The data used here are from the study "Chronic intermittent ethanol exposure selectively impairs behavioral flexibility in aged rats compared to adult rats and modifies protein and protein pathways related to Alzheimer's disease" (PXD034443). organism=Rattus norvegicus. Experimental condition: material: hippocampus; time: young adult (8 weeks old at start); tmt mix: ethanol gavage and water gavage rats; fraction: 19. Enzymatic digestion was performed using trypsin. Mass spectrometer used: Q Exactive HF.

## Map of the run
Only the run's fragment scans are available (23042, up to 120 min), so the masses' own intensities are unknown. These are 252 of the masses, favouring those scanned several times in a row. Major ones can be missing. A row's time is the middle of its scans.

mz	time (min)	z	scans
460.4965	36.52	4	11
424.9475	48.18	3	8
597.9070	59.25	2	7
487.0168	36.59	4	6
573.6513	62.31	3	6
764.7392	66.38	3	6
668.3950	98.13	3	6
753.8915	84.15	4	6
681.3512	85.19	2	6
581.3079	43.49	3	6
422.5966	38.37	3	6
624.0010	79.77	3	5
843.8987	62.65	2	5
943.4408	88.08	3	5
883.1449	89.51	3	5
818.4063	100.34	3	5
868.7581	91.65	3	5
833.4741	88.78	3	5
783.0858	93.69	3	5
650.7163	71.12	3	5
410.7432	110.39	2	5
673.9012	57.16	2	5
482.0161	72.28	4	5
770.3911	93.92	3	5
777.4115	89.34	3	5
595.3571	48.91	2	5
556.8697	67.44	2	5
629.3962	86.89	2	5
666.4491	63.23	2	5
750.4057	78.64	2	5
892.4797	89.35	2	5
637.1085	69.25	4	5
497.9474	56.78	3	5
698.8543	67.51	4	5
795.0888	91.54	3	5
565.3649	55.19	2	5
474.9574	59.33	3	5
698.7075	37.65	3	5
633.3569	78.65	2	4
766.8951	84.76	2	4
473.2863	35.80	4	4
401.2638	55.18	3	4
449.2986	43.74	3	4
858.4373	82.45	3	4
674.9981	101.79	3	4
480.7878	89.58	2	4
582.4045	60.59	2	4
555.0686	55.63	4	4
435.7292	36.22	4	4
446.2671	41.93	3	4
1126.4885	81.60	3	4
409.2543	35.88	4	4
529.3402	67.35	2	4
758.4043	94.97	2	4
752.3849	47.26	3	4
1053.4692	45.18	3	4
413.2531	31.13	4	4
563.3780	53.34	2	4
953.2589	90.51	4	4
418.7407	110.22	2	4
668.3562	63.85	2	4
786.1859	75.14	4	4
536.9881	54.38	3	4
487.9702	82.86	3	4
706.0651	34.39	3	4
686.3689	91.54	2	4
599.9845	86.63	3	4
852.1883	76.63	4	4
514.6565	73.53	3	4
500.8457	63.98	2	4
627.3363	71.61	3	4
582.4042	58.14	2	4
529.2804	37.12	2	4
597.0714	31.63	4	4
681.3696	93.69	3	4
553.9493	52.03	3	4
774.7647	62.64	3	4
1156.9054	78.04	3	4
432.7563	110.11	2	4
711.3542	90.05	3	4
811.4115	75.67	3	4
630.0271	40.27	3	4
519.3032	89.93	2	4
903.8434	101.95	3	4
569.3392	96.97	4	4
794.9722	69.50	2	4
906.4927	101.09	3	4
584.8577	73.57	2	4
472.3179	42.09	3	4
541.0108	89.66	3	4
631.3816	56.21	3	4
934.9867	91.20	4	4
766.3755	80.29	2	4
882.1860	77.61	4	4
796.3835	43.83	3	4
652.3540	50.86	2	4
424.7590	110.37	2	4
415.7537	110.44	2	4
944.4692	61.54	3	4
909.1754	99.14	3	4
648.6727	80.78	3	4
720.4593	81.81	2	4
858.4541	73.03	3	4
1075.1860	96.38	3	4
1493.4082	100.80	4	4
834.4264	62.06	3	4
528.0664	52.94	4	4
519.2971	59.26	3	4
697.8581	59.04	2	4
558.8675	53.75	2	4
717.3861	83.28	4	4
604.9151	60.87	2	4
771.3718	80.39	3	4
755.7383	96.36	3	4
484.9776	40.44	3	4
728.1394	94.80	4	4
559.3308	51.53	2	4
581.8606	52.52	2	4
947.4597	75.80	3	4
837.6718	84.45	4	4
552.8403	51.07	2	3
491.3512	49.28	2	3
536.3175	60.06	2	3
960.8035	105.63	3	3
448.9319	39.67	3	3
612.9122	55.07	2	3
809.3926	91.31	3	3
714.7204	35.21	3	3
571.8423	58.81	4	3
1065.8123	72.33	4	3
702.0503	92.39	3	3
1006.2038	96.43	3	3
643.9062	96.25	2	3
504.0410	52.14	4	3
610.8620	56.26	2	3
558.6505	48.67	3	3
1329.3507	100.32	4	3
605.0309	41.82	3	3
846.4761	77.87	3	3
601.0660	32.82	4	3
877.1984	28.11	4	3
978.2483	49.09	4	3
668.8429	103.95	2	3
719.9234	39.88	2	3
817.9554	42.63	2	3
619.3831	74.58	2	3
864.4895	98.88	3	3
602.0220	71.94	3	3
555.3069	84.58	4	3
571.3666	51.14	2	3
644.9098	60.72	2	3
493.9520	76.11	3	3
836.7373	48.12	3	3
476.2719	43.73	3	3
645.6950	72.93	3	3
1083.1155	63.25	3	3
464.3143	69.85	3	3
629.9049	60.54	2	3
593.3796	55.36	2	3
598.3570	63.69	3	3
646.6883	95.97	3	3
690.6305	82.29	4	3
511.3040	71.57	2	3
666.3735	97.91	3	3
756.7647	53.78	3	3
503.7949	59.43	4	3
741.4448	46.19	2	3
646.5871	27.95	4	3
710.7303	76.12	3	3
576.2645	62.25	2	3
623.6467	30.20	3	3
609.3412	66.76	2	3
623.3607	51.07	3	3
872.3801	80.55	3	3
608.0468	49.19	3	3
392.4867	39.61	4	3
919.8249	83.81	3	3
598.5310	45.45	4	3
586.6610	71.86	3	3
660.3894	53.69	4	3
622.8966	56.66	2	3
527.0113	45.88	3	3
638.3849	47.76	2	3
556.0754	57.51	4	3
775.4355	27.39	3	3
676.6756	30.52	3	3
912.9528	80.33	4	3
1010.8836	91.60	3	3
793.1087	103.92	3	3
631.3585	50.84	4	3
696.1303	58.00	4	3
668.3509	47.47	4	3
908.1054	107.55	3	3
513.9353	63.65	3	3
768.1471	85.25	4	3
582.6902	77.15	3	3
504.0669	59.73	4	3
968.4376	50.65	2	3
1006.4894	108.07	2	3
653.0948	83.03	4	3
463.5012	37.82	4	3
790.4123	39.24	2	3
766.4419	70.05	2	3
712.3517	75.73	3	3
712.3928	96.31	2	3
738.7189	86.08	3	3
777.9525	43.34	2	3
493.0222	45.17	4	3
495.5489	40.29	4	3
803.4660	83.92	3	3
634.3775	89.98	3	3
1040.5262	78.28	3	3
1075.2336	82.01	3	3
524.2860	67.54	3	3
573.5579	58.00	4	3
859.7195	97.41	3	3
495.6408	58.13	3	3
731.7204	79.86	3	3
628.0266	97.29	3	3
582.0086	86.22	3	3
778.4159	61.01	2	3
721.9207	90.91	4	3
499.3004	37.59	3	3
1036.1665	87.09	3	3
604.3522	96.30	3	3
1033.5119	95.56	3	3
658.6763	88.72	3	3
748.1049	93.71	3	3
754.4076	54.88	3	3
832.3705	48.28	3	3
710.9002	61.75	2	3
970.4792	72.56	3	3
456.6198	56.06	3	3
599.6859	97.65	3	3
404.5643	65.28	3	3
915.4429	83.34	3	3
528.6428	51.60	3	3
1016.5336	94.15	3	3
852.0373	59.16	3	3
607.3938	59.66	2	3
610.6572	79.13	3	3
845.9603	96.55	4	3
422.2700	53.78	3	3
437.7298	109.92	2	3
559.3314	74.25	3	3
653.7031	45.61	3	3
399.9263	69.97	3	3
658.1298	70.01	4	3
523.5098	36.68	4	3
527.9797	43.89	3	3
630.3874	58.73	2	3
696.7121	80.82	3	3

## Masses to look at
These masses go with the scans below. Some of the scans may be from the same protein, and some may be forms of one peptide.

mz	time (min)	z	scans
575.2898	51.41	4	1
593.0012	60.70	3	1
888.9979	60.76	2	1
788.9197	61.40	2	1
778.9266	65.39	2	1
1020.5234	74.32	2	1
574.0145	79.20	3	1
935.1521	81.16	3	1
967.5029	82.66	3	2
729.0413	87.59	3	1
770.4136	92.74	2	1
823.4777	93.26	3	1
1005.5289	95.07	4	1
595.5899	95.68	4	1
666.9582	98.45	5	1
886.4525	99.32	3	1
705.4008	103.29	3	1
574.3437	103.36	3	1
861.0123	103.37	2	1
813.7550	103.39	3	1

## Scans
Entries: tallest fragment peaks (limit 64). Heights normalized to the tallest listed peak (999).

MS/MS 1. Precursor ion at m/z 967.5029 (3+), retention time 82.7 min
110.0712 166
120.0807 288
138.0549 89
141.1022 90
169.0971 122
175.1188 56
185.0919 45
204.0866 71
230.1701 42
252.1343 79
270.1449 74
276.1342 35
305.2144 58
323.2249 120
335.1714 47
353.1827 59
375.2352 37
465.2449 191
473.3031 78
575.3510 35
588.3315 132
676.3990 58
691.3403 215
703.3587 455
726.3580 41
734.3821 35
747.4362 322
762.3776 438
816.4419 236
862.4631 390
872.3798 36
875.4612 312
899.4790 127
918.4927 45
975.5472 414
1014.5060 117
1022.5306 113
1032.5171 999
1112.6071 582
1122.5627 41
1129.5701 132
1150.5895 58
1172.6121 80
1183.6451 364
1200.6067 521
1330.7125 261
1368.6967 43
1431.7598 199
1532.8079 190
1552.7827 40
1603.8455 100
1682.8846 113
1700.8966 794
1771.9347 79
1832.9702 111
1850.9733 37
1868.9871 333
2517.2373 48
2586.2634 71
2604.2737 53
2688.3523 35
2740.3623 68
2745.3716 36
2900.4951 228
Candidate: [TMTpro]-PADDLTDPAPATTFAHLDATTVLSR
ID confidence: secure
From: ATP synthase F(1) complex catalytic subunit beta, mitochondrial (Atp5f1b, P10719)
Fragment annotation: 110.0712: immonium H; 120.0807: immonium F; 141.1022: internal PA-CO; 169.0971: internal PA; 175.1188: y1+; 252.1343: internal PAT-H2O; 270.1449: internal PAT; 305.2144: cleaved tag; 375.2352: y3+; 473.3031: b2+; 575.3510: y5+; 588.3315: b3+; 676.3990: y6+; 703.3587: b4+; 747.4362: y7+; 816.4419: b5+; 862.4631: y8+; 899.4790: b6-H2O+; 975.5472: y9+; 1014.5060: b7-H2O+; 1032.5171: b7+; 1112.6071: y10+; 1129.5701: b8+; 1172.6121: a9+; 1183.6451: y11+; 1200.6067: b9+; 1330.7125: y12+; 1368.6967: b11+; 1431.7598: y13+; 1532.8079: y14+; 1552.7827: b13-H2O+; 1603.8455: y15+; 1682.8846: y16-H2O+; 1700.8966: y16+; 1771.9347: y17+; 1850.9733: y18-H2O+; 1868.9871: y18+; 2900.4951: precursor+

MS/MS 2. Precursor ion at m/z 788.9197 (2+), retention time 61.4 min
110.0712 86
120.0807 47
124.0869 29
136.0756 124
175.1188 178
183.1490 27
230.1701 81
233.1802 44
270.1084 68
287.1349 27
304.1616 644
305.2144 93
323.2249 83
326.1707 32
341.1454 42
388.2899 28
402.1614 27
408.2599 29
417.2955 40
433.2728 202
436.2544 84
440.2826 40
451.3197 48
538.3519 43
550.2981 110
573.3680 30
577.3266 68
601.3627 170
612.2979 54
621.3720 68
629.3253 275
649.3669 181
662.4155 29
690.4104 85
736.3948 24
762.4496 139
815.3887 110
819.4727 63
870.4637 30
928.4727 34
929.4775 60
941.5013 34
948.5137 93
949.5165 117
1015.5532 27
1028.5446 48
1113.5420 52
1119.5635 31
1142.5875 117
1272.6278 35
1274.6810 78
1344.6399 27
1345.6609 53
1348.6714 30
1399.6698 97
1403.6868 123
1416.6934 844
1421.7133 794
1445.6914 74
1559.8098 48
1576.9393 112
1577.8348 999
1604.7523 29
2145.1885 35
Candidate: [TMTpro]-MNVIGEPIDER
ID confidence: secure
From: ATP synthase F(1) complex catalytic subunit beta, mitochondrial (Atp5f1b, P10719)
Fragment annotation: 175.1188: y1+; 287.1349: y2-NH3+; 304.1616: y2+; 305.2144: cleaved tag; 326.1707: internal PID; 402.1614: y3-NH3+; 408.2599: a1+; 436.2544: b1+; 550.2981: b2+; 612.2979: y5-NH3+; 621.3720: a3+; 629.3253: y5+; 649.3669: b3+; 762.4496: b4+; 815.3887: y7+; 819.4727: b5+; 928.4727: y8+; 948.5137: b6+; 1028.5446: b7-NH3+

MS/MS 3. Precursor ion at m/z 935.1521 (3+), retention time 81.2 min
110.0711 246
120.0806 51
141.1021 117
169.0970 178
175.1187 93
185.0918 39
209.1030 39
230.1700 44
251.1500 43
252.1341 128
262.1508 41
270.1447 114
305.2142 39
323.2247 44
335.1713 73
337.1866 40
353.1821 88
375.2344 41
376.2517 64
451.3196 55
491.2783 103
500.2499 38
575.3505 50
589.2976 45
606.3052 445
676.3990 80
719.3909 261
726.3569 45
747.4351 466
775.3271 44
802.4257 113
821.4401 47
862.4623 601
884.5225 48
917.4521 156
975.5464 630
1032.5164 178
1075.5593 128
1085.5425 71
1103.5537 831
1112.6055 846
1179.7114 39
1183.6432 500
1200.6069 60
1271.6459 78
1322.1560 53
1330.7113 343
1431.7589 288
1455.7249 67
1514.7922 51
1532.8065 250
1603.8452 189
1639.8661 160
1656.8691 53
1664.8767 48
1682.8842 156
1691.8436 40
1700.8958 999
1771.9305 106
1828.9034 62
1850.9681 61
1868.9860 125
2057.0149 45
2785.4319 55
Against scan 1, this peptide measures about 97.05 Da lighter. Shared peaks include scan 1's y11+, y12+, y13+, y14+, y15+, y16+, y17+ and y18+. Moved by the same mass: that scan's b2+ to 376.2517 (b1+ here), b3+ to 491.2783 (b2+ here), b4+ to 606.3052 (b3+ here), b5+ to 719.3909 (b4+ here), b8+ to 1032.5164 (b7+ here).
Candidate: [TMTpro]-ADDLTDPAPATTFAHLDATTVLSR
ID confidence: secure
From: ATP synthase F(1) complex catalytic subunit beta, mitochondrial (Atp5f1b, P10719)
Fragment annotation: 110.0711: immonium H; 120.0806: immonium F; 141.1021: internal PA-CO; 169.0970: internal PA; 175.1187: y1+; 209.1030: internal AH; 251.1500: internal HL; 252.1341: internal PAT-H2O; 262.1508: y2+; 270.1447: internal PAT; 305.2142: cleaved tag; 337.1866: internal PAPA; 375.2344: y3+; 376.2517: b1+; 491.2783: b2+; 575.3505: y5+; 589.2976: internal PATTFA; 606.3052: b3+; 676.3990: y6+; 719.3909: b4+; 747.4351: y7+; 802.4257: y15++; 862.4623: y8+; 917.4521: b6-H2O+; 975.5464: y9+; 1032.5164: b7+; 1075.5593: a8+; 1085.5425: b8-H2O+; 1103.5537: b8+; 1112.6055: y10+; 1183.6432: y11+; 1200.6069: b9+; 1271.6459: b10+; 1330.7113: y12+; 1431.7589: y13+; 1455.7249: b12-H2O+; 1514.7922: y14-H2O+; 1532.8065: y14+; 1603.8452: y15+; 1682.8842: y16-H2O+; 1691.8436: b14+; 1700.8958: y16+; 1771.9305: y17+; 1828.9034: b15+; 1850.9681: y18-H2O+; 1868.9860: y18+; 2057.0149: b17+

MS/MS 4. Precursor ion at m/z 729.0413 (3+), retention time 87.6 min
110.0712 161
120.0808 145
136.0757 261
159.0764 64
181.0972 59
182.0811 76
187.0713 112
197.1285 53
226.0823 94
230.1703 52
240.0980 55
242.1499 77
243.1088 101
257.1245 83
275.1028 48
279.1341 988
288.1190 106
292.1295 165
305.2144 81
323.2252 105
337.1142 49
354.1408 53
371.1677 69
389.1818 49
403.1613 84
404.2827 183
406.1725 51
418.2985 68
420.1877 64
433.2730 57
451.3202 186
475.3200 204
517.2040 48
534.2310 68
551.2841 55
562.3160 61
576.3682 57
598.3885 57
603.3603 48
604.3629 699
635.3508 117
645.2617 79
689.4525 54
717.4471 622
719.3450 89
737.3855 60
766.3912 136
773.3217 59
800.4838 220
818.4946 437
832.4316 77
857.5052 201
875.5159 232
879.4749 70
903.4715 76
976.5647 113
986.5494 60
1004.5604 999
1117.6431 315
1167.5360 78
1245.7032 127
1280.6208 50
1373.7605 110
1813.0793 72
Candidate: [TMTpro]-VAEITGEIQQYQNQPY
ID confidence: secure
From: Son of sevenless homolog 1 (Drosophila) (Sos1, A6H9Q3)
Fragment annotation: 136.0757: immonium Y; 159.0764: internal TG; 182.0811: y1+; 187.0713: internal GE; 242.1499: internal IQ; 243.1088: internal QN; 257.1245: internal QQ; 279.1341: y2+; 288.1190: internal TGE; 292.1295: internal QY; 305.2144: cleaved tag; 371.1677: internal QNQ; 389.1818: y3-H2O+; 404.2827: b1+; 406.1725: internal YQN; 420.1877: internal QQY; 475.3200: b2+; 534.2310: internal QYQN; 576.3682: a3+; 604.3629: b3+; 689.4525: a4+; 717.4471: b4+; 800.4838: b5-H2O+; 818.4946: b5+; 857.5052: b6-H2O+; 875.5159: b6+; 976.5647: a7+; 986.5494: b7-H2O+; 1004.5604: b7+; 1117.6431: b8+; 1245.7032: b9+; 1373.7605: b10+

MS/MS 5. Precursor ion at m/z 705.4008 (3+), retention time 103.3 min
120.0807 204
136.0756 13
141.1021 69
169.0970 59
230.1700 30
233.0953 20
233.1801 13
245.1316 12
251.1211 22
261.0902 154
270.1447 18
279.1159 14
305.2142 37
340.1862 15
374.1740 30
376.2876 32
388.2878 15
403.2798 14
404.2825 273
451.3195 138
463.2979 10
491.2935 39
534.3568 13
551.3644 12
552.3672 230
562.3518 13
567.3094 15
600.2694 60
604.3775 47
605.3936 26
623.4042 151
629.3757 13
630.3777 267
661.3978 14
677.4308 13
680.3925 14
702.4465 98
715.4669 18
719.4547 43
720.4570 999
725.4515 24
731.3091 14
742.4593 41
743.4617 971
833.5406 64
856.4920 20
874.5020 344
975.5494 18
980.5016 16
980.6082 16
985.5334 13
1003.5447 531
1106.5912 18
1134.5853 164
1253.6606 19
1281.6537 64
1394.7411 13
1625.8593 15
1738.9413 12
Candidate: [TMTpro]-VPELMEMFLPATK[TMTpro]
ID confidence: secure
From: AP-1 complex subunit gamma (Ap1g1, A0A8I5Y697)
Fragment annotation: 120.0807: immonium F; 141.1021: internal PA-CO; 169.0970: internal PA; 233.0953: internal ME-CO; 245.1316: internal LM; 251.1211: internal MF-CO; 261.0902: internal ME; 270.1447: internal PAT; 279.1159: internal MF; 305.2142: cleaved tag; 340.1862: internal PEL; 374.1740: internal ELM; 376.2876: a1+; 404.2825: b1+; 451.3195: y1+; 534.3568: y2-H2O+; 552.3672: y2+; 600.2694: internal PELME; 605.3936: y3-H2O+; 623.4042: y3+; 630.3777: b3+; 702.4465: y4-H2O+; 715.4669: a4+; 720.4570: y4+; 725.4515: b4-H2O+; 731.3091: internal PELMEM; 743.4617: b4+; 833.5406: y5+; 856.4920: b5-H2O+; 874.5020: b5+; 975.5494: a6+; 980.6082: y6+; 985.5334: b6-H2O+; 1003.5447: b6+; 1106.5912: a7+; 1134.5853: b7+; 1253.6606: a8+; 1281.6537: b8+; 1394.7411: b9+

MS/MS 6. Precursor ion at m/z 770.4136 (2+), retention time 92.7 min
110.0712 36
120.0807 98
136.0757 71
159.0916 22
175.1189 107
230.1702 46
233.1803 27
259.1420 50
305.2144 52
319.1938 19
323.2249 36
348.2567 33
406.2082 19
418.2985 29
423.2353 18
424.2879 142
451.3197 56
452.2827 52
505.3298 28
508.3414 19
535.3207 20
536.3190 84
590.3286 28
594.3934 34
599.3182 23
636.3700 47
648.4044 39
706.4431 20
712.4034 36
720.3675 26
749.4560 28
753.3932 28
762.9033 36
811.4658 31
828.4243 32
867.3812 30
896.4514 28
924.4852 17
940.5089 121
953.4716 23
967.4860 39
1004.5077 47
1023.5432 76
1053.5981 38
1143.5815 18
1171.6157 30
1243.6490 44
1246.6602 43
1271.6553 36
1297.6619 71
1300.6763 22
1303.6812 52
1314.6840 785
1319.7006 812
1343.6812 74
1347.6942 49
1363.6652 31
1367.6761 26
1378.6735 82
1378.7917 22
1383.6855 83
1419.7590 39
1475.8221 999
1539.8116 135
Candidate: [TMTpro]-FM[Oxidation]IYELFTR
ID confidence: secure
From: Phosphodiesterase (Pde1a, A0A8I5Y792)
Fragment annotation: 120.0807: immonium F; 136.0757: immonium Y; 175.1189: y1+; 259.1420: y2-NH3+; 305.2144: cleaved tag; 406.2082: y3-NH3+; 423.2353: y3+; 424.2879: a1+; 452.2827: b1+; 535.3207: b2-CH4SO+; 536.3190: y4+; 599.3182: b2+; 648.4044: b3-CH4SO+; 712.4034: b3+; 811.4658: b4-CH4SO+; 828.4243: y6+; 924.4852: y7-NH3+; 940.5089: b5-CH4SO+; 1004.5077: b5+; 1053.5981: b6-CH4SO+; 1246.6602: b7-H2O+; 1347.6942: b8-H2O+; 1539.8116: precursor+

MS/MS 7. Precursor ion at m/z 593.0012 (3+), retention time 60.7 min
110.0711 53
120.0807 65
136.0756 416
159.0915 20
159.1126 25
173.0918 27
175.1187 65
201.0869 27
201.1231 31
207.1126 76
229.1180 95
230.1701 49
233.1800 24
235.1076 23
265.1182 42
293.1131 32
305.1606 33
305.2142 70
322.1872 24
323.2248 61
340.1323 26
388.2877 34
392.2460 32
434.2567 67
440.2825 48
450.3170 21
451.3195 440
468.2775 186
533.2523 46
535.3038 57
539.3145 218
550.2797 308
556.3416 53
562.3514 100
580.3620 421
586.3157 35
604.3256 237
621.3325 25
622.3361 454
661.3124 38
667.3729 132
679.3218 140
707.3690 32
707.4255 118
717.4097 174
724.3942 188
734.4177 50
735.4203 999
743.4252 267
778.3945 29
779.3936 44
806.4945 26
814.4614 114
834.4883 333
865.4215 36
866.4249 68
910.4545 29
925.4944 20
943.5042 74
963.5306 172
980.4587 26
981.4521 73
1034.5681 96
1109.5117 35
Candidate: [TMTpro]-ETSLVEAYEK[TMTpro]
ID confidence: secure
From: Dihydropyrimidinase-related protein 5 (Dpysl5, Q9JHU0)
Fragment annotation: 136.0756: immonium Y; 173.0918: internal EA-CO; 201.0869: internal EA; 201.1231: internal SL; 207.1126: internal AY-CO; 229.1180: internal VE; 235.1076: internal AY; 265.1182: internal YE-CO; 293.1131: internal YE; 305.2142: cleaved tag; 434.2567: b1+; 451.3195: y1+; 535.3038: b2+; 562.3514: y2-H2O+; 580.3620: y2+; 604.3256: b3-H2O+; 622.3361: b3+; 707.4255: a4+; 717.4097: b4-H2O+; 735.4203: b4+; 743.4252: y3+; 806.4945: a5+; 814.4614: y4+; 834.4883: b5+; 925.4944: y5-H2O+; 943.5042: y5+; 963.5306: b6+; 1034.5681: b7+

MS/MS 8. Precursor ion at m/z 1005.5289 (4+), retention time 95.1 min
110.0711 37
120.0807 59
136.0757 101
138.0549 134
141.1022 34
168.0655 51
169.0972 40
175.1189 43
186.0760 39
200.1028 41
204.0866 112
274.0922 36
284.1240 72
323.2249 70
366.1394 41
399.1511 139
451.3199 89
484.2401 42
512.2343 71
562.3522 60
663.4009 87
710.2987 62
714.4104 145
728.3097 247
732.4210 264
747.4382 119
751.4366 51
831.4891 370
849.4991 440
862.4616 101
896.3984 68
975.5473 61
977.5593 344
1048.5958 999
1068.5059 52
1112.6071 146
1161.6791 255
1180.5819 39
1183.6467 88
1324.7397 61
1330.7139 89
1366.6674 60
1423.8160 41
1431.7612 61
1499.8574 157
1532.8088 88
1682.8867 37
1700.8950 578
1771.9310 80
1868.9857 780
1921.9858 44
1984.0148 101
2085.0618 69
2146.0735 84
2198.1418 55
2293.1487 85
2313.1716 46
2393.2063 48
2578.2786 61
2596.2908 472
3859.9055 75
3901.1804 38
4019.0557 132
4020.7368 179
Against scan 1, the neutral mass is about 1118.60 Da heavier. The peaks in common include scan 1's y10+, y11+, y12+, y13+, y14+, y16+, y17+ and y18+.
Candidate: [TMTpro]-GSITSVQAIYVPADDLTDPAPATTFAHLDATTVLSR
ID confidence: secure
From: ATP synthase F(1) complex catalytic subunit beta, mitochondrial (Atp5f1b, P10719)
Fragment annotation: 110.0711: immonium H; 120.0807: immonium F; 136.0757: immonium Y; 141.1022: internal PA-CO; 169.0972: internal PA; 175.1189: y1+; 200.1028: internal QA; 284.1240: internal PAD; 399.1511: internal PADD; 512.2343: internal PADDL; 562.3522: b3+; 663.4009: b4+; 732.4210: b5-H2O+; 747.4382: y7+; 831.4891: b6-H2O+; 849.4991: b6+; 862.4616: y8+; 975.5473: y9+; 977.5593: b7+; 1048.5958: b8+; 1112.6071: y10+; 1161.6791: b9+; 1183.6467: y11+; 1324.7397: b10+; 1330.7139: y12+; 1423.8160: b11+; 1431.7612: y13+; 1532.8088: y14+; 1682.8867: y16-H2O+; 1700.8950: y16+; 1771.9310: y17+; 1868.9857: y18+; 1984.0148: y19+; 2085.0618: y20+; 2198.1418: y21+; 2313.1716: y22+; 2578.2786: y25-H2O+; 2596.2908: y25+

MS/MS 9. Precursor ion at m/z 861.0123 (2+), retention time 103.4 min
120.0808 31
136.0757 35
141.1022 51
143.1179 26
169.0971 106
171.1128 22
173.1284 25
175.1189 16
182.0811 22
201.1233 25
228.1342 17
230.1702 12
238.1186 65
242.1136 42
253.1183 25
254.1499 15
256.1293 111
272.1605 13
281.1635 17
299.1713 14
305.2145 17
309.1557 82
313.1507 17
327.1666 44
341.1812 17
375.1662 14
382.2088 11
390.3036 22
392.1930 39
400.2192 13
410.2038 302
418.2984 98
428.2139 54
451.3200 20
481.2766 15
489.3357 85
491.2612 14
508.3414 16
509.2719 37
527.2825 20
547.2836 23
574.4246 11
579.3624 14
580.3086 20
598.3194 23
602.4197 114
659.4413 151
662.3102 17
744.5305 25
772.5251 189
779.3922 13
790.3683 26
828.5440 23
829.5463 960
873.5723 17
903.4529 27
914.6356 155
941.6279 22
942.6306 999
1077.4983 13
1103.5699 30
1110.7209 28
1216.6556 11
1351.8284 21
Candidate: [TMTpro]-IALGLGIPASATVAY
ID confidence: secure
From: Tudor and KH domain-containing protein (Tdrkh, A6K2Q7)
Fragment annotation: 136.0757: immonium Y; 141.1022: internal PA-CO; 143.1179: internal LG-CO; 169.0971: internal PA; 171.1128: internal LG; 173.1284: internal TV-CO; 182.0811: y1+; 201.1233: internal TV; 228.1342: internal GLG; 238.1186: internal PAS-H2O; 253.1183: y2+; 254.1499: internal ATV-H2O; 256.1293: internal PAS; 272.1605: internal ATV; 305.2145: cleaved tag; 327.1666: internal PASA; 390.3036: a1+; 418.2984: b1+; 428.2139: internal PASAT; 489.3357: b2+; 527.2825: internal PASATV; 574.4246: a3+; 602.4197: b3+; 659.4413: b4+; 744.5305: a5+; 772.5251: b5+; 779.3922: y8+; 829.5463: b6+; 914.6356: a7+; 942.6306: b7+; 1110.7209: b9+; 1351.8284: b12-H2O+

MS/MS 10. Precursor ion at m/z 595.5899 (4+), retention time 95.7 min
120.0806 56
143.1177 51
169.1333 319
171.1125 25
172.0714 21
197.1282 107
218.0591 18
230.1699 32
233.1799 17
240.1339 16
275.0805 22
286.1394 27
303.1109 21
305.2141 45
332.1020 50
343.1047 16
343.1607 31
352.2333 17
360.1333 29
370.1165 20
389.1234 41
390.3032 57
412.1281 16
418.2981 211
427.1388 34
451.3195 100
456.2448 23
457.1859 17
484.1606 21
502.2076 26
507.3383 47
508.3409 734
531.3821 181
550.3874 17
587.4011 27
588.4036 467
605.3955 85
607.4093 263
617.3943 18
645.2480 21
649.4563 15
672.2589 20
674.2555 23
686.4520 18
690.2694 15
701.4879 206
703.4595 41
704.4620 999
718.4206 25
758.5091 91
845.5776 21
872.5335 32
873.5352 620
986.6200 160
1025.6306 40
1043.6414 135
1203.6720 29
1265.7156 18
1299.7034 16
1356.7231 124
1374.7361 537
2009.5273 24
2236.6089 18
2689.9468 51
Candidate: [TMTpro]-ILGLGDLGC[Carbamidomethyl]NGMGIPVGK[TMTpro]
ID confidence: secure
From: NADP-dependent malic enzyme (Me1, P13697)
Fragment annotation: 143.1177: internal LG-CO; 169.1333: internal PV-CO; 171.1125: internal LG; 172.0714: internal NG; 197.1282: internal PV; 218.0591: internal GC[Carbamidomethyl]; 275.0805: internal C[Carbamidomethyl]N; 286.1394: internal LGD; 303.1109: internal NGM; 305.2141: cleaved tag; 332.1020: internal GC[Carbamidomethyl]N; 343.1607: internal GLGD; 360.1333: internal NGMG; 389.1234: internal GC[Carbamidomethyl]NG; 390.3032: a1+; 418.2981: b1+; 451.3195: y1+; 508.3409: y2+; 531.3821: b2+; 588.4036: b3+; 607.4093: y3+; 686.4520: y4-H2O+; 701.4879: b4+; 704.4620: y4+; 758.5091: b5+; 873.5352: b6+; 986.6200: b7+; 1025.6306: b8-H2O+; 1043.6414: b8+; 1203.6720: b9+; 1299.7034: b10-H2O+; 1356.7231: b11-H2O+; 1374.7361: b11+

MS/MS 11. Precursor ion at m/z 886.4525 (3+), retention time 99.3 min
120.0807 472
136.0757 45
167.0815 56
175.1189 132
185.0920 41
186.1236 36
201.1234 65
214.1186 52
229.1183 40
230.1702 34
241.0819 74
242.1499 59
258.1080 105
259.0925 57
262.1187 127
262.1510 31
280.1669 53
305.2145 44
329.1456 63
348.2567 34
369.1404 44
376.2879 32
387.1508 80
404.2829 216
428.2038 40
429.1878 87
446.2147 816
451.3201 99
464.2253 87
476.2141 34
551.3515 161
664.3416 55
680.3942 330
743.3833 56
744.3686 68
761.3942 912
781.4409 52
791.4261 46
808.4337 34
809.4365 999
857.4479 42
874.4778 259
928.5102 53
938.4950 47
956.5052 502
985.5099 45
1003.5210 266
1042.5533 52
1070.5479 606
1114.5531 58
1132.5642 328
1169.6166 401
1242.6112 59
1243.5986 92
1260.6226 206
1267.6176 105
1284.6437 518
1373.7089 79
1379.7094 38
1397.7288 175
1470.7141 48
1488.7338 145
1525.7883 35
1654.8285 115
Candidate: [TMTpro]-VFEEFNVDLQEELPSLW[Oxidation]SR
ID confidence: probable
From: Amphiphysin (Amph, O08838)
Fragment annotation: 120.0807: immonium F; 167.0815: internal PS-H2O; 175.1189: y1+; 185.0920: internal PS; 186.1236: internal NV-CO; 201.1234: internal SL; 214.1186: internal NV; 229.1183: internal DL; 241.0819: internal EE-H2O; 242.1499: internal LQ; 258.1080: internal QE; 259.0925: internal EE; 262.1187: internal FN; 262.1510: y2+; 305.2145: cleaved tag; 329.1456: internal NVD; 369.1404: internal QEE-H2O; 376.2879: a1+; 387.1508: internal QEE; 404.2829: b1+; 446.2147: y3-H2O+; 464.2253: y3+; 476.2141: internal FNVD; 551.3515: b2+; 664.3416: y5+; 680.3942: b3+; 743.3833: y6-H2O+; 744.3686: y6-NH3+; 761.3942: y6+; 781.4409: a4+; 791.4261: b4-H2O+; 809.4365: b4+; 857.4479: y7-NH3+; 874.4778: y7+; 928.5102: a5+; 938.4950: b5-H2O+; 956.5052: b5+; 985.5099: y8-H2O+; 1003.5210: y8+; 1042.5533: a6+; 1070.5479: b6+; 1114.5531: y9-H2O+; 1132.5642: y9+; 1169.6166: b7+; 1242.6112: y10-H2O+; 1243.5986: y10-NH3+; 1260.6226: y10+; 1267.6176: b8-NH3+; 1284.6437: b8+; 1373.7089: y11+; 1379.7094: b9-H2O+; 1397.7288: b9+; 1470.7141: y12-H2O+; 1488.7338: y12+; 1525.7883: b10+; 1654.8285: b11+

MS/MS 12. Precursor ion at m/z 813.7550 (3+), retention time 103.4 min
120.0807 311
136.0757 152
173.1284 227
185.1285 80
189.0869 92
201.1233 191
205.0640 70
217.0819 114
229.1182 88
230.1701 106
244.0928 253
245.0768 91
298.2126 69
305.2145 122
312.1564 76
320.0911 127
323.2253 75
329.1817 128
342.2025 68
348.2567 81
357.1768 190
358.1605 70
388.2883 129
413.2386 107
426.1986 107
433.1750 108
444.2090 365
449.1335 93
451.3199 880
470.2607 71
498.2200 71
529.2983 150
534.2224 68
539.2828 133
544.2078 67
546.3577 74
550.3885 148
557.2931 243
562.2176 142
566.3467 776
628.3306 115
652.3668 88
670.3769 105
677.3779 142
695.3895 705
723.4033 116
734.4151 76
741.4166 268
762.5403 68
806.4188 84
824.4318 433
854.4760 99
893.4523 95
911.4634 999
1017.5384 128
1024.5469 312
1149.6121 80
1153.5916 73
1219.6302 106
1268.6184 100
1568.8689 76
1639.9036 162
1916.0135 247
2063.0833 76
Candidate: SLQDIIAILGM[Oxidation]DELSEEDK[TMTpro]
ID confidence: secure
From: ATP synthase F(1) complex catalytic subunit beta, mitochondrial (Atp5f1b, P10719)
Fragment annotation: 173.1284: a2+; 185.1285: internal IA; 189.0869: internal SE-CO; 201.1233: b2+; 205.0640: internal GM[Oxidation]; 217.0819: internal SE; 229.1182: internal DI; 244.0928: internal QD; 245.0768: internal DE; 298.2126: internal IIA; 305.2145: cleaved tag; 312.1564: b3-NH3+; 320.0911: internal GM[Oxidation]D; 329.1817: b3+; 342.2025: internal DII; 357.1768: internal LQD; 358.1605: internal DEL; 413.2386: internal DIIA; 426.1986: b4-H2O+; 433.1750: internal LGM[Oxidation]D; 444.2090: b4+; 449.1335: internal GM[Oxidation]DE; 451.3199: y1+; 470.2607: internal LQDI; 529.2983: a5+; 539.2828: b5-H2O+; 557.2931: b5+; 566.3467: y2+; 652.3668: b6-H2O+; 670.3769: b6+; 677.3779: y3-H2O+; 695.3895: y3+; 723.4033: b7-H2O+; 741.4166: b7+; 806.4188: y4-H2O+; 824.4318: y4+; 893.4523: y5-H2O+; 911.4634: y5+; 1024.5469: y6+; 1153.5916: y7+; 1268.6184: y8+

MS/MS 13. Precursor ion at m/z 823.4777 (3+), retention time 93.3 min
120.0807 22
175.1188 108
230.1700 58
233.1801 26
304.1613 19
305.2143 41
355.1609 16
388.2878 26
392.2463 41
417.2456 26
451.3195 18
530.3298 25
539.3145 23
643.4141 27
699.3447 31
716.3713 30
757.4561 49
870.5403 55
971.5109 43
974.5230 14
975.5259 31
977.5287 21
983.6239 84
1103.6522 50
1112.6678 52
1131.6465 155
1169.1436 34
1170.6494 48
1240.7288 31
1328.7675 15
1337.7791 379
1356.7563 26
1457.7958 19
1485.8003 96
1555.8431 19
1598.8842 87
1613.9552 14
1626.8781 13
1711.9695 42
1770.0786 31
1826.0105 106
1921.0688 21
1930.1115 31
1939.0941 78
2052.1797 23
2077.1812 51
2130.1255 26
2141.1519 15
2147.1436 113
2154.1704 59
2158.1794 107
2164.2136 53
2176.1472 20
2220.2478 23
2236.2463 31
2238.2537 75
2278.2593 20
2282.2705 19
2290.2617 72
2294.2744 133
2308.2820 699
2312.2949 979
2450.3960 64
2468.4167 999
Candidate: [TMTpro]-SFC[Carbamidomethyl]K[TMTpro]PQELLNLLIER
ID confidence: secure
From: Son of sevenless homolog 1 (Drosophila) (Sos1, A6H9Q3)
Fragment annotation: 120.0807: immonium F; 175.1188: y1+; 304.1613: y2+; 305.2143: cleaved tag; 355.1609: internal PQE; 392.2463: b1+; 417.2456: y3+; 530.3298: y4+; 539.3145: b2+; 643.4141: y5+; 699.3447: b3+; 757.4561: y6+; 870.5403: y7+; 983.6239: y8+; 1103.6522: a4+; 1112.6678: y9+; 1131.6465: b4+; 1240.7288: y10+; 1328.7675: a6+; 1337.7791: y11+; 1356.7563: b6+; 1485.8003: b7+; 1598.8842: b8+; 1711.9695: b9+; 1770.0786: y12+; 1826.0105: b10+; 1921.0688: b11-H2O+; 1930.1115: y13+; 1939.0941: b11+; 2052.1797: b12+; 2077.1812: y14+; 2468.4167: precursor+

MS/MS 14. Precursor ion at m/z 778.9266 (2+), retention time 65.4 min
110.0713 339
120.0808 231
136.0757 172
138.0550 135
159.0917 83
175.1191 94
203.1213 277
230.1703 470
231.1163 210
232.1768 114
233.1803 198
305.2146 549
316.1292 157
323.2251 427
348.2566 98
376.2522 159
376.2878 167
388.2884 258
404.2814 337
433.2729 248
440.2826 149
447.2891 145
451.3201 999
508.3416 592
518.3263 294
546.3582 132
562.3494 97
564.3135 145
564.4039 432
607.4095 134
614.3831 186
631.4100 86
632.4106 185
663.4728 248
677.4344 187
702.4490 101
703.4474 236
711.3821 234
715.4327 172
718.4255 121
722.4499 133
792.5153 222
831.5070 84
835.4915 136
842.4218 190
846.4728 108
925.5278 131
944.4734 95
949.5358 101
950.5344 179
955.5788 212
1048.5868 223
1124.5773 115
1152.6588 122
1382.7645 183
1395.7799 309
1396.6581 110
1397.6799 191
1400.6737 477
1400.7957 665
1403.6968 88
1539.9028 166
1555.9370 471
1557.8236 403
Candidate: [TMTpro]-QMFMTYK[TMTpro]
ID confidence: secure
From: Dihydropyrimidinase-related protein 5 (Dpysl5, Q9JHU0)
Fragment annotation: 120.0808: immonium F; 136.0757: immonium Y; 305.2146: cleaved tag; 433.2729: b1+; 451.3201: y1+; 564.3135: b2+; 614.3831: y2+; 711.3821: b3+; 715.4327: y3+; 842.4218: b4+; 846.4728: y4+; 1124.5773: y6+

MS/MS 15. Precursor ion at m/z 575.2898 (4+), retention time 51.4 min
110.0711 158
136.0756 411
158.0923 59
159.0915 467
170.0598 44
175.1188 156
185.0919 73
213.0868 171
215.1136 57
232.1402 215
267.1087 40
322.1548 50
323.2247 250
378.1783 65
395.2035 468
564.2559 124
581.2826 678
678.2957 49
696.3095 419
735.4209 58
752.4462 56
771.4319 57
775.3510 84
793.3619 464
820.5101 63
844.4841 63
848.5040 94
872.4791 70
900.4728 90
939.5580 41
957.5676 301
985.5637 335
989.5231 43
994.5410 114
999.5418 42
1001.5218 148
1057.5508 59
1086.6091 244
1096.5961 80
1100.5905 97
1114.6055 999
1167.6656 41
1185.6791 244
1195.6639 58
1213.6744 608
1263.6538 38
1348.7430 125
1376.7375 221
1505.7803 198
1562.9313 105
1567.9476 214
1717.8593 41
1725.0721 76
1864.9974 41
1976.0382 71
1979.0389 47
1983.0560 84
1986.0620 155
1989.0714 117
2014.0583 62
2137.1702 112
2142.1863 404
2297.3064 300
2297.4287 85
Candidate: [TMTpro]-LTESLHEVYEPDWYGR
ID confidence: secure
From: Amphiphysin (Amph, O08838)
Fragment annotation: 110.0711: immonium H; 136.0756: immonium Y; 158.0923: y1-NH3+; 159.0915: immonium W; 175.1188: y1+; 185.0919: internal PD-CO; 213.0868: internal PD; 215.1136: y2-NH3+; 232.1402: y2+; 267.1087: internal HE; 378.1783: y3-NH3+; 395.2035: y3+; 564.2559: y4-NH3+; 581.2826: y4+; 678.2957: y5-H2O+; 696.3095: y5+; 735.4209: b4+; 775.3510: y6-H2O+; 793.3619: y6+; 820.5101: a5+; 848.5040: b5+; 957.5676: a6+; 985.5637: b6+; 1086.6091: a7+; 1096.5961: b7-H2O+; 1114.6055: b7+; 1185.6791: a8+; 1195.6639: b8-H2O+; 1213.6744: b8+; 1348.7430: a9+; 1376.7375: b9+; 1505.7803: b10+; 1717.8593: b12+

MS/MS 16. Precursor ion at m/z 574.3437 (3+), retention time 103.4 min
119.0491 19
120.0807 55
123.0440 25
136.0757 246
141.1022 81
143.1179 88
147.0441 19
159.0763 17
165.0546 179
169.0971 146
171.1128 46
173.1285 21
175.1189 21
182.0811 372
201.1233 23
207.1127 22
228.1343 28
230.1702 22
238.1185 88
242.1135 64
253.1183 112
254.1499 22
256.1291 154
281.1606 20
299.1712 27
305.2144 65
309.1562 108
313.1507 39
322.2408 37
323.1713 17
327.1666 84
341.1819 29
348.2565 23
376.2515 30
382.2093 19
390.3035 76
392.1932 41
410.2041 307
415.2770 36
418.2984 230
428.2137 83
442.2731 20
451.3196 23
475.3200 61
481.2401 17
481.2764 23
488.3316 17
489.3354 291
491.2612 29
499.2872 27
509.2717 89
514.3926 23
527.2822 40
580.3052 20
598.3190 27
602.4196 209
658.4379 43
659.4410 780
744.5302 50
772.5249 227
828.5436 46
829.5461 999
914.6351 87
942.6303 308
Same neutral mass as scan 9, at another charge and at about the same time. Shared peaks include scan 9's b2+, b3+, b4+, b5+, b6+, b7+, y1+ and y2+.
Candidate: [TMTpro]-IALGLGIPASATVAY
ID confidence: secure
From: Tudor and KH domain-containing protein (Tdrkh, A6K2Q7)
Fragment annotation: 136.0757: immonium Y; 141.1022: internal PA-CO; 143.1179: internal LG-CO; 159.0763: internal AS; 169.0971: internal PA; 171.1128: internal LG; 173.1285: internal TV-CO; 182.0811: y1+; 201.1233: internal TV; 228.1343: internal GLG; 238.1185: internal PAS-H2O; 253.1183: y2+; 256.1291: internal PAS; 305.2144: cleaved tag; 327.1666: internal PASA; 390.3035: a1+; 418.2984: b1+; 428.2137: internal PASAT; 489.3354: b2+; 527.2822: internal PASATV; 602.4196: b3+; 659.4410: b4+; 744.5302: a5+; 772.5249: b5+; 829.5461: b6+; 914.6351: a7+; 942.6303: b7+

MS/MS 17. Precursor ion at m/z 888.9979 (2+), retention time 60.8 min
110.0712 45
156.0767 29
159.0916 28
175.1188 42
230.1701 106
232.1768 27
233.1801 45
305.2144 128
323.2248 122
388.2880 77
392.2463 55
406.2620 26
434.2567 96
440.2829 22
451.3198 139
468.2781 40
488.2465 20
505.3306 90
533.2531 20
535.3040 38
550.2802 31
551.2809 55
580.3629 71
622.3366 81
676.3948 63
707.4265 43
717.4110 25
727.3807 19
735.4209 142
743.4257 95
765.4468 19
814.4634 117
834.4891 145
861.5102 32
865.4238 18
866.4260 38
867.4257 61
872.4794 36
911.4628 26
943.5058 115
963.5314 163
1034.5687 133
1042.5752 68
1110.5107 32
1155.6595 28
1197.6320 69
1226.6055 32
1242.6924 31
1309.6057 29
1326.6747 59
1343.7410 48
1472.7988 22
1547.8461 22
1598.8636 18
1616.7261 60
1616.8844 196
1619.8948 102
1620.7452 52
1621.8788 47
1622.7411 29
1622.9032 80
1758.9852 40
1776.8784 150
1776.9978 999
The same neutral mass as scan 7, in a different charge state and at about the same time. Recurring here: that scan's b5+, b6+, b7+, y1+, y2+, y3+, y4+ and y5+.
Candidate: [TMTpro]-ETSLVEAYEK[TMTpro]
ID confidence: secure
From: Dihydropyrimidinase-related protein 5 (Dpysl5, Q9JHU0)
Fragment annotation: 305.2144: cleaved tag; 406.2620: a1+; 434.2567: b1+; 451.3198: y1+; 535.3040: b2+; 580.3629: y2+; 622.3366: b3+; 707.4265: a4+; 717.4110: b4-H2O+; 735.4209: b4+; 743.4257: y3+; 814.4634: y4+; 834.4891: b5+; 943.5058: y5+; 963.5314: b6+; 1034.5687: b7+; 1042.5752: y6+; 1155.6595: y7+; 1197.6320: b8+; 1242.6924: y8+; 1326.6747: b9+; 1343.7410: y9+; 1776.9978: precursor+

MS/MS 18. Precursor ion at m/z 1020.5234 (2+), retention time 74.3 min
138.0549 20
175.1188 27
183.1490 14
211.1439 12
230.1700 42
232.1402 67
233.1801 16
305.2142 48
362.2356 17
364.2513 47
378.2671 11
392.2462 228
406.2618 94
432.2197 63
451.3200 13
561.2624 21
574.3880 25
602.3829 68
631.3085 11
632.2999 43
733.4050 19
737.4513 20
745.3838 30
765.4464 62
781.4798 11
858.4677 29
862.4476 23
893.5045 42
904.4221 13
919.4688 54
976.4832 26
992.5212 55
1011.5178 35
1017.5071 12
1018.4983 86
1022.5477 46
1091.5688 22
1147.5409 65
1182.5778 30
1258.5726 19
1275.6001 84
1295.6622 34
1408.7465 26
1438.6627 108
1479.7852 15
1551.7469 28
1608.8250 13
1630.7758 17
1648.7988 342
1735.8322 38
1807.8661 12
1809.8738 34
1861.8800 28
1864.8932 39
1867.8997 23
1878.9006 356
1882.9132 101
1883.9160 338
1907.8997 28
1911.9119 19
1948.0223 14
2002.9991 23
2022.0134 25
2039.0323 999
Candidate: [TMTpro]-SPLYQEC[Carbamidomethyl]LLAEAEGR
ID confidence: secure
From: Regulator of G-protein signaling 14 (Rgs14, O08773)
Fragment annotation: 175.1188: y1+; 232.1402: y2+; 305.2142: cleaved tag; 364.2513: a1+; 392.2462: b1+; 432.2197: y4+; 561.2624: y5+; 574.3880: a3+; 602.3829: b3+; 631.3085: internal PLYQE; 632.2999: y6+; 737.4513: a4+; 745.3838: y7+; 765.4464: b4+; 858.4677: y8+; 893.5045: b5+; 1011.5178: precursor-H2O++; 1018.4983: y9+; 1022.5477: b6+; 1147.5409: y10+; 1182.5778: b7+; 1258.5726: y11-NH3+; 1275.6001: y11+; 1295.6622: b8+; 1408.7465: b9+; 1438.6627: y12+; 1479.7852: b10+; 1551.7469: y13+; 1608.8250: b11+; 1630.7758: y14-H2O+; 1648.7988: y14+

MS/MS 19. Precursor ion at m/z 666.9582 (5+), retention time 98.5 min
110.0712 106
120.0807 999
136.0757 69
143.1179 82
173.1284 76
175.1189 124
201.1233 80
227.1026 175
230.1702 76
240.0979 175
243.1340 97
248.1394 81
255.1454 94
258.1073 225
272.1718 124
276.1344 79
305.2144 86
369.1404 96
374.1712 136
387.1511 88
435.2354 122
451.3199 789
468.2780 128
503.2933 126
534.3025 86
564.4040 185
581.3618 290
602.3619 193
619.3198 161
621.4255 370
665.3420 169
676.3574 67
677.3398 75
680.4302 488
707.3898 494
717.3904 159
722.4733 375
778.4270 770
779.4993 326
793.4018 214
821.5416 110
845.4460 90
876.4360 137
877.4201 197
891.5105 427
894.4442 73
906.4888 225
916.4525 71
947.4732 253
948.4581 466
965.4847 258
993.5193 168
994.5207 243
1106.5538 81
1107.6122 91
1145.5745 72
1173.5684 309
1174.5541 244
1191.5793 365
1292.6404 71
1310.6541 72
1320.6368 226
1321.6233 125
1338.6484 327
Candidate: QFAPIHAEAPEFIEMSVEQEILVTGIK[TMTpro]
ID confidence: probable
From: ATP synthase F(1) complex catalytic subunit beta, mitochondrial (Atp5f1b, P10719)
Fragment annotation: 110.0712: immonium H; 120.0807: immonium F; 173.1284: internal VT-CO; 201.1233: internal VT; 227.1026: internal PE; 240.0979: internal EQ-H2O; 243.1340: internal IE; 248.1394: a2+; 258.1073: internal EQ; 276.1344: b2+; 305.2144: cleaved tag; 369.1404: internal EQE-H2O; 374.1712: internal PEF; 387.1511: internal EQE; 451.3199: y1+; 564.4040: y2+; 619.3198: internal PIHAEA; 621.4255: y3+; 676.3574: b6-H2O+; 677.3398: b6-NH3+; 722.4733: y4+; 821.5416: y5+; 876.4360: b8-H2O+; 877.4201: b8-NH3+; 894.4442: b8+; 947.4732: b9-H2O+; 948.4581: b9-NH3+; 965.4847: b9+; 1173.5684: b11-H2O+; 1174.5541: b11-NH3+; 1191.5793: b11+; 1310.6541: a12+; 1320.6368: b12-H2O+; 1321.6233: b12-NH3+; 1338.6484: b12+

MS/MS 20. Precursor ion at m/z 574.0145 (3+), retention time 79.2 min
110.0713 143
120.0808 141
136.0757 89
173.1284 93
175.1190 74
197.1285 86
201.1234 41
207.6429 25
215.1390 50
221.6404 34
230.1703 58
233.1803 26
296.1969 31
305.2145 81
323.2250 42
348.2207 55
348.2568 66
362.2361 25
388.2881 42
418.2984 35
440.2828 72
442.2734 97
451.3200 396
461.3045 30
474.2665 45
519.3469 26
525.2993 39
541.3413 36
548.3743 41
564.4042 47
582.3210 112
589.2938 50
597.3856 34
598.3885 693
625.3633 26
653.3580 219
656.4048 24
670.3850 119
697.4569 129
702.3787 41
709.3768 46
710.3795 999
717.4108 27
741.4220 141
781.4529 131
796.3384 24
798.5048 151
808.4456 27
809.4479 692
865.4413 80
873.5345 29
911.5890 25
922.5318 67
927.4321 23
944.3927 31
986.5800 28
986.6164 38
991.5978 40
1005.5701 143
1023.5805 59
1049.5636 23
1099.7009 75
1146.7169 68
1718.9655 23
Candidate: [TMTpro]-GYGAGVITVFK[TMTpro]
ID confidence: secure
From: ADP-ribosylhydrolase ARH3 (Adprs, F7FP45)
Fragment annotation: 120.0808: immonium F; 136.0757: immonium Y; 173.1284: internal TV-CO; 197.1285: internal IT-H2O; 201.1234: internal TV; 215.1390: internal IT; 305.2145: cleaved tag; 362.2361: b1+; 451.3200: y1+; 525.2993: b2+; 582.3210: b3+; 598.3885: y2+; 625.3633: a4+; 653.3580: b4+; 697.4569: y3+; 710.3795: b5+; 781.4529: a6+; 798.5048: y4+; 809.4479: b6+; 911.5890: y5+; 922.5318: b7+; 1005.5701: b8-H2O+; 1023.5805: b8+

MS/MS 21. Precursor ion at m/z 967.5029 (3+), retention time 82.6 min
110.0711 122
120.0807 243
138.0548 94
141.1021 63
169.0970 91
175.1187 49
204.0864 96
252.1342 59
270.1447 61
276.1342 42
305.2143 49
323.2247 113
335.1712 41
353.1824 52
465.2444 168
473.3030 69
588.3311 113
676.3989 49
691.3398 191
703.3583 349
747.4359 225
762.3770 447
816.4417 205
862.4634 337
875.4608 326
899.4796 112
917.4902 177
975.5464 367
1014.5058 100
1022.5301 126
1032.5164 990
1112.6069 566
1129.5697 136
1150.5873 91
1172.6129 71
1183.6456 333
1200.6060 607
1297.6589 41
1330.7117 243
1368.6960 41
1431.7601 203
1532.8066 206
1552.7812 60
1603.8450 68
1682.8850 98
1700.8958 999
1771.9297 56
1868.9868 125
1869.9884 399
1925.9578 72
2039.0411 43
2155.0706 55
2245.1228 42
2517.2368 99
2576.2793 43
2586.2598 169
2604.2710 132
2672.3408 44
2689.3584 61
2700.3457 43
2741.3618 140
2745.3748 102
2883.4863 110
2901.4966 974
The same precursor as scan 1 and at about the same time. Recurring here: scan 1's y11+, y12+, y13+, y14+, y15+, y16+, y17+ and y18+.
Candidate: [TMTpro]-PADDLTDPAPATTFAHLDATTVLSR
ID confidence: secure
From: ATP synthase F(1) complex catalytic subunit beta, mitochondrial (Atp5f1b, P10719)
Fragment annotation: 110.0711: immonium H; 120.0807: immonium F; 141.1021: internal PA-CO; 169.0970: internal PA; 175.1187: y1+; 252.1342: internal PAT-H2O; 270.1447: internal PAT; 305.2143: cleaved tag; 473.3030: b2+; 588.3311: b3+; 676.3989: y6+; 703.3583: b4+; 747.4359: y7+; 816.4417: b5+; 862.4634: y8+; 899.4796: b6-H2O+; 917.4902: b6+; 975.5464: y9+; 1014.5058: b7-H2O+; 1032.5164: b7+; 1112.6069: y10+; 1129.5697: b8+; 1172.6129: a9+; 1183.6456: y11+; 1200.6060: b9+; 1297.6589: b10+; 1330.7117: y12+; 1368.6960: b11+; 1431.7601: y13+; 1532.8066: y14+; 1552.7812: b13-H2O+; 1603.8450: y15+; 1682.8850: y16-H2O+; 1700.8958: y16+; 1771.9297: y17+; 1868.9868: y18+; 1925.9578: b16+; 2039.0411: b17+

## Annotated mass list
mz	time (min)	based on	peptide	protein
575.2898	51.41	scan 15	[TMTpro]-LTESLHEVYEPDWYGR	Amph
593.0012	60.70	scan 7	[TMTpro]-ETSLVEAYEK[TMTpro]	Dpysl5
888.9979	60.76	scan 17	[TMTpro]-ETSLVEAYEK[TMTpro]	Dpysl5
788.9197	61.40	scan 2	[TMTpro]-MNVIGEPIDER	Atp5f1b
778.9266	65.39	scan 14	[TMTpro]-QMFMTYK[TMTpro]	Dpysl5
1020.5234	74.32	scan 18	[TMTpro]-SPLYQEC[Carbamidomethyl]LLAEAEGR	Rgs14
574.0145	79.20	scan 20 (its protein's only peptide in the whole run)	[TMTpro]-GYGAGVITVFK[TMTpro]	Adprs (rests on one peptide)
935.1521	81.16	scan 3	[TMTpro]-ADDLTDPAPATTFAHLDATTVLSR	Atp5f1b
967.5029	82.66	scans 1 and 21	[TMTpro]-PADDLTDPAPATTFAHLDATTVLSR	Atp5f1b
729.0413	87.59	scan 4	[TMTpro]-VAEITGEIQQYQNQPY	Sos1
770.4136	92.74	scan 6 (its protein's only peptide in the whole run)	[TMTpro]-FM[Oxidation]IYELFTR	Pde1a (rests on one peptide)
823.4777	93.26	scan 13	[TMTpro]-SFC[Carbamidomethyl]K[TMTpro]PQELLNLLIER	Sos1
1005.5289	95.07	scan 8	[TMTpro]-GSITSVQAIYVPADDLTDPAPATTFAHLDATTVLSR	Atp5f1b
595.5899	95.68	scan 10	[TMTpro]-ILGLGDLGC[Carbamidomethyl]NGMGIPVGK[TMTpro]	Me1
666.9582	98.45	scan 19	QFAPIHAEAPEFIEMSVEQEILVTGIK[TMTpro]	Atp5f1b
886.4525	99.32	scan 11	[TMTpro]-VFEEFNVDLQEELPSLW[Oxidation]SR	Amph
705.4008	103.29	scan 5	[TMTpro]-VPELMEMFLPATK[TMTpro]	Ap1g1
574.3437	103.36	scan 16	[TMTpro]-IALGLGIPASATVAY	Tdrkh
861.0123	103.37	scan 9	[TMTpro]-IALGLGIPASATVAY	Tdrkh
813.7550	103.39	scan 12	SLQDIIAILGM[Oxidation]DELSEEDK[TMTpro]	Atp5f1b

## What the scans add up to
- Scans 1, 2, 3, 8, 12, 19 and 21: 6 peptides of ATP synthase F(1) complex catalytic subunit beta, mitochondrial (Atp5f1b, P10719). These scans cover residues 145-155, 162-188, 352-387 and 433-451 of its 529 residues.
- Scans 4 and 13: 2 peptides of Son of sevenless homolog 1 (Drosophila) (Sos1, A6H9Q3). These scans cover residues 633-647 and 964-979 of its 1319 residues.
- Scans 7, 14 and 17: 2 peptides of Dihydropyrimidinase-related protein 5 (Dpysl5, Q9JHU0). These scans cover residues 106-115 and 158-164 of its 564 residues.
- Scans 11 and 15: 2 peptides of Amphiphysin (Amph, O08838). These scans cover residues 77-92 and 179-197 of its 683 residues.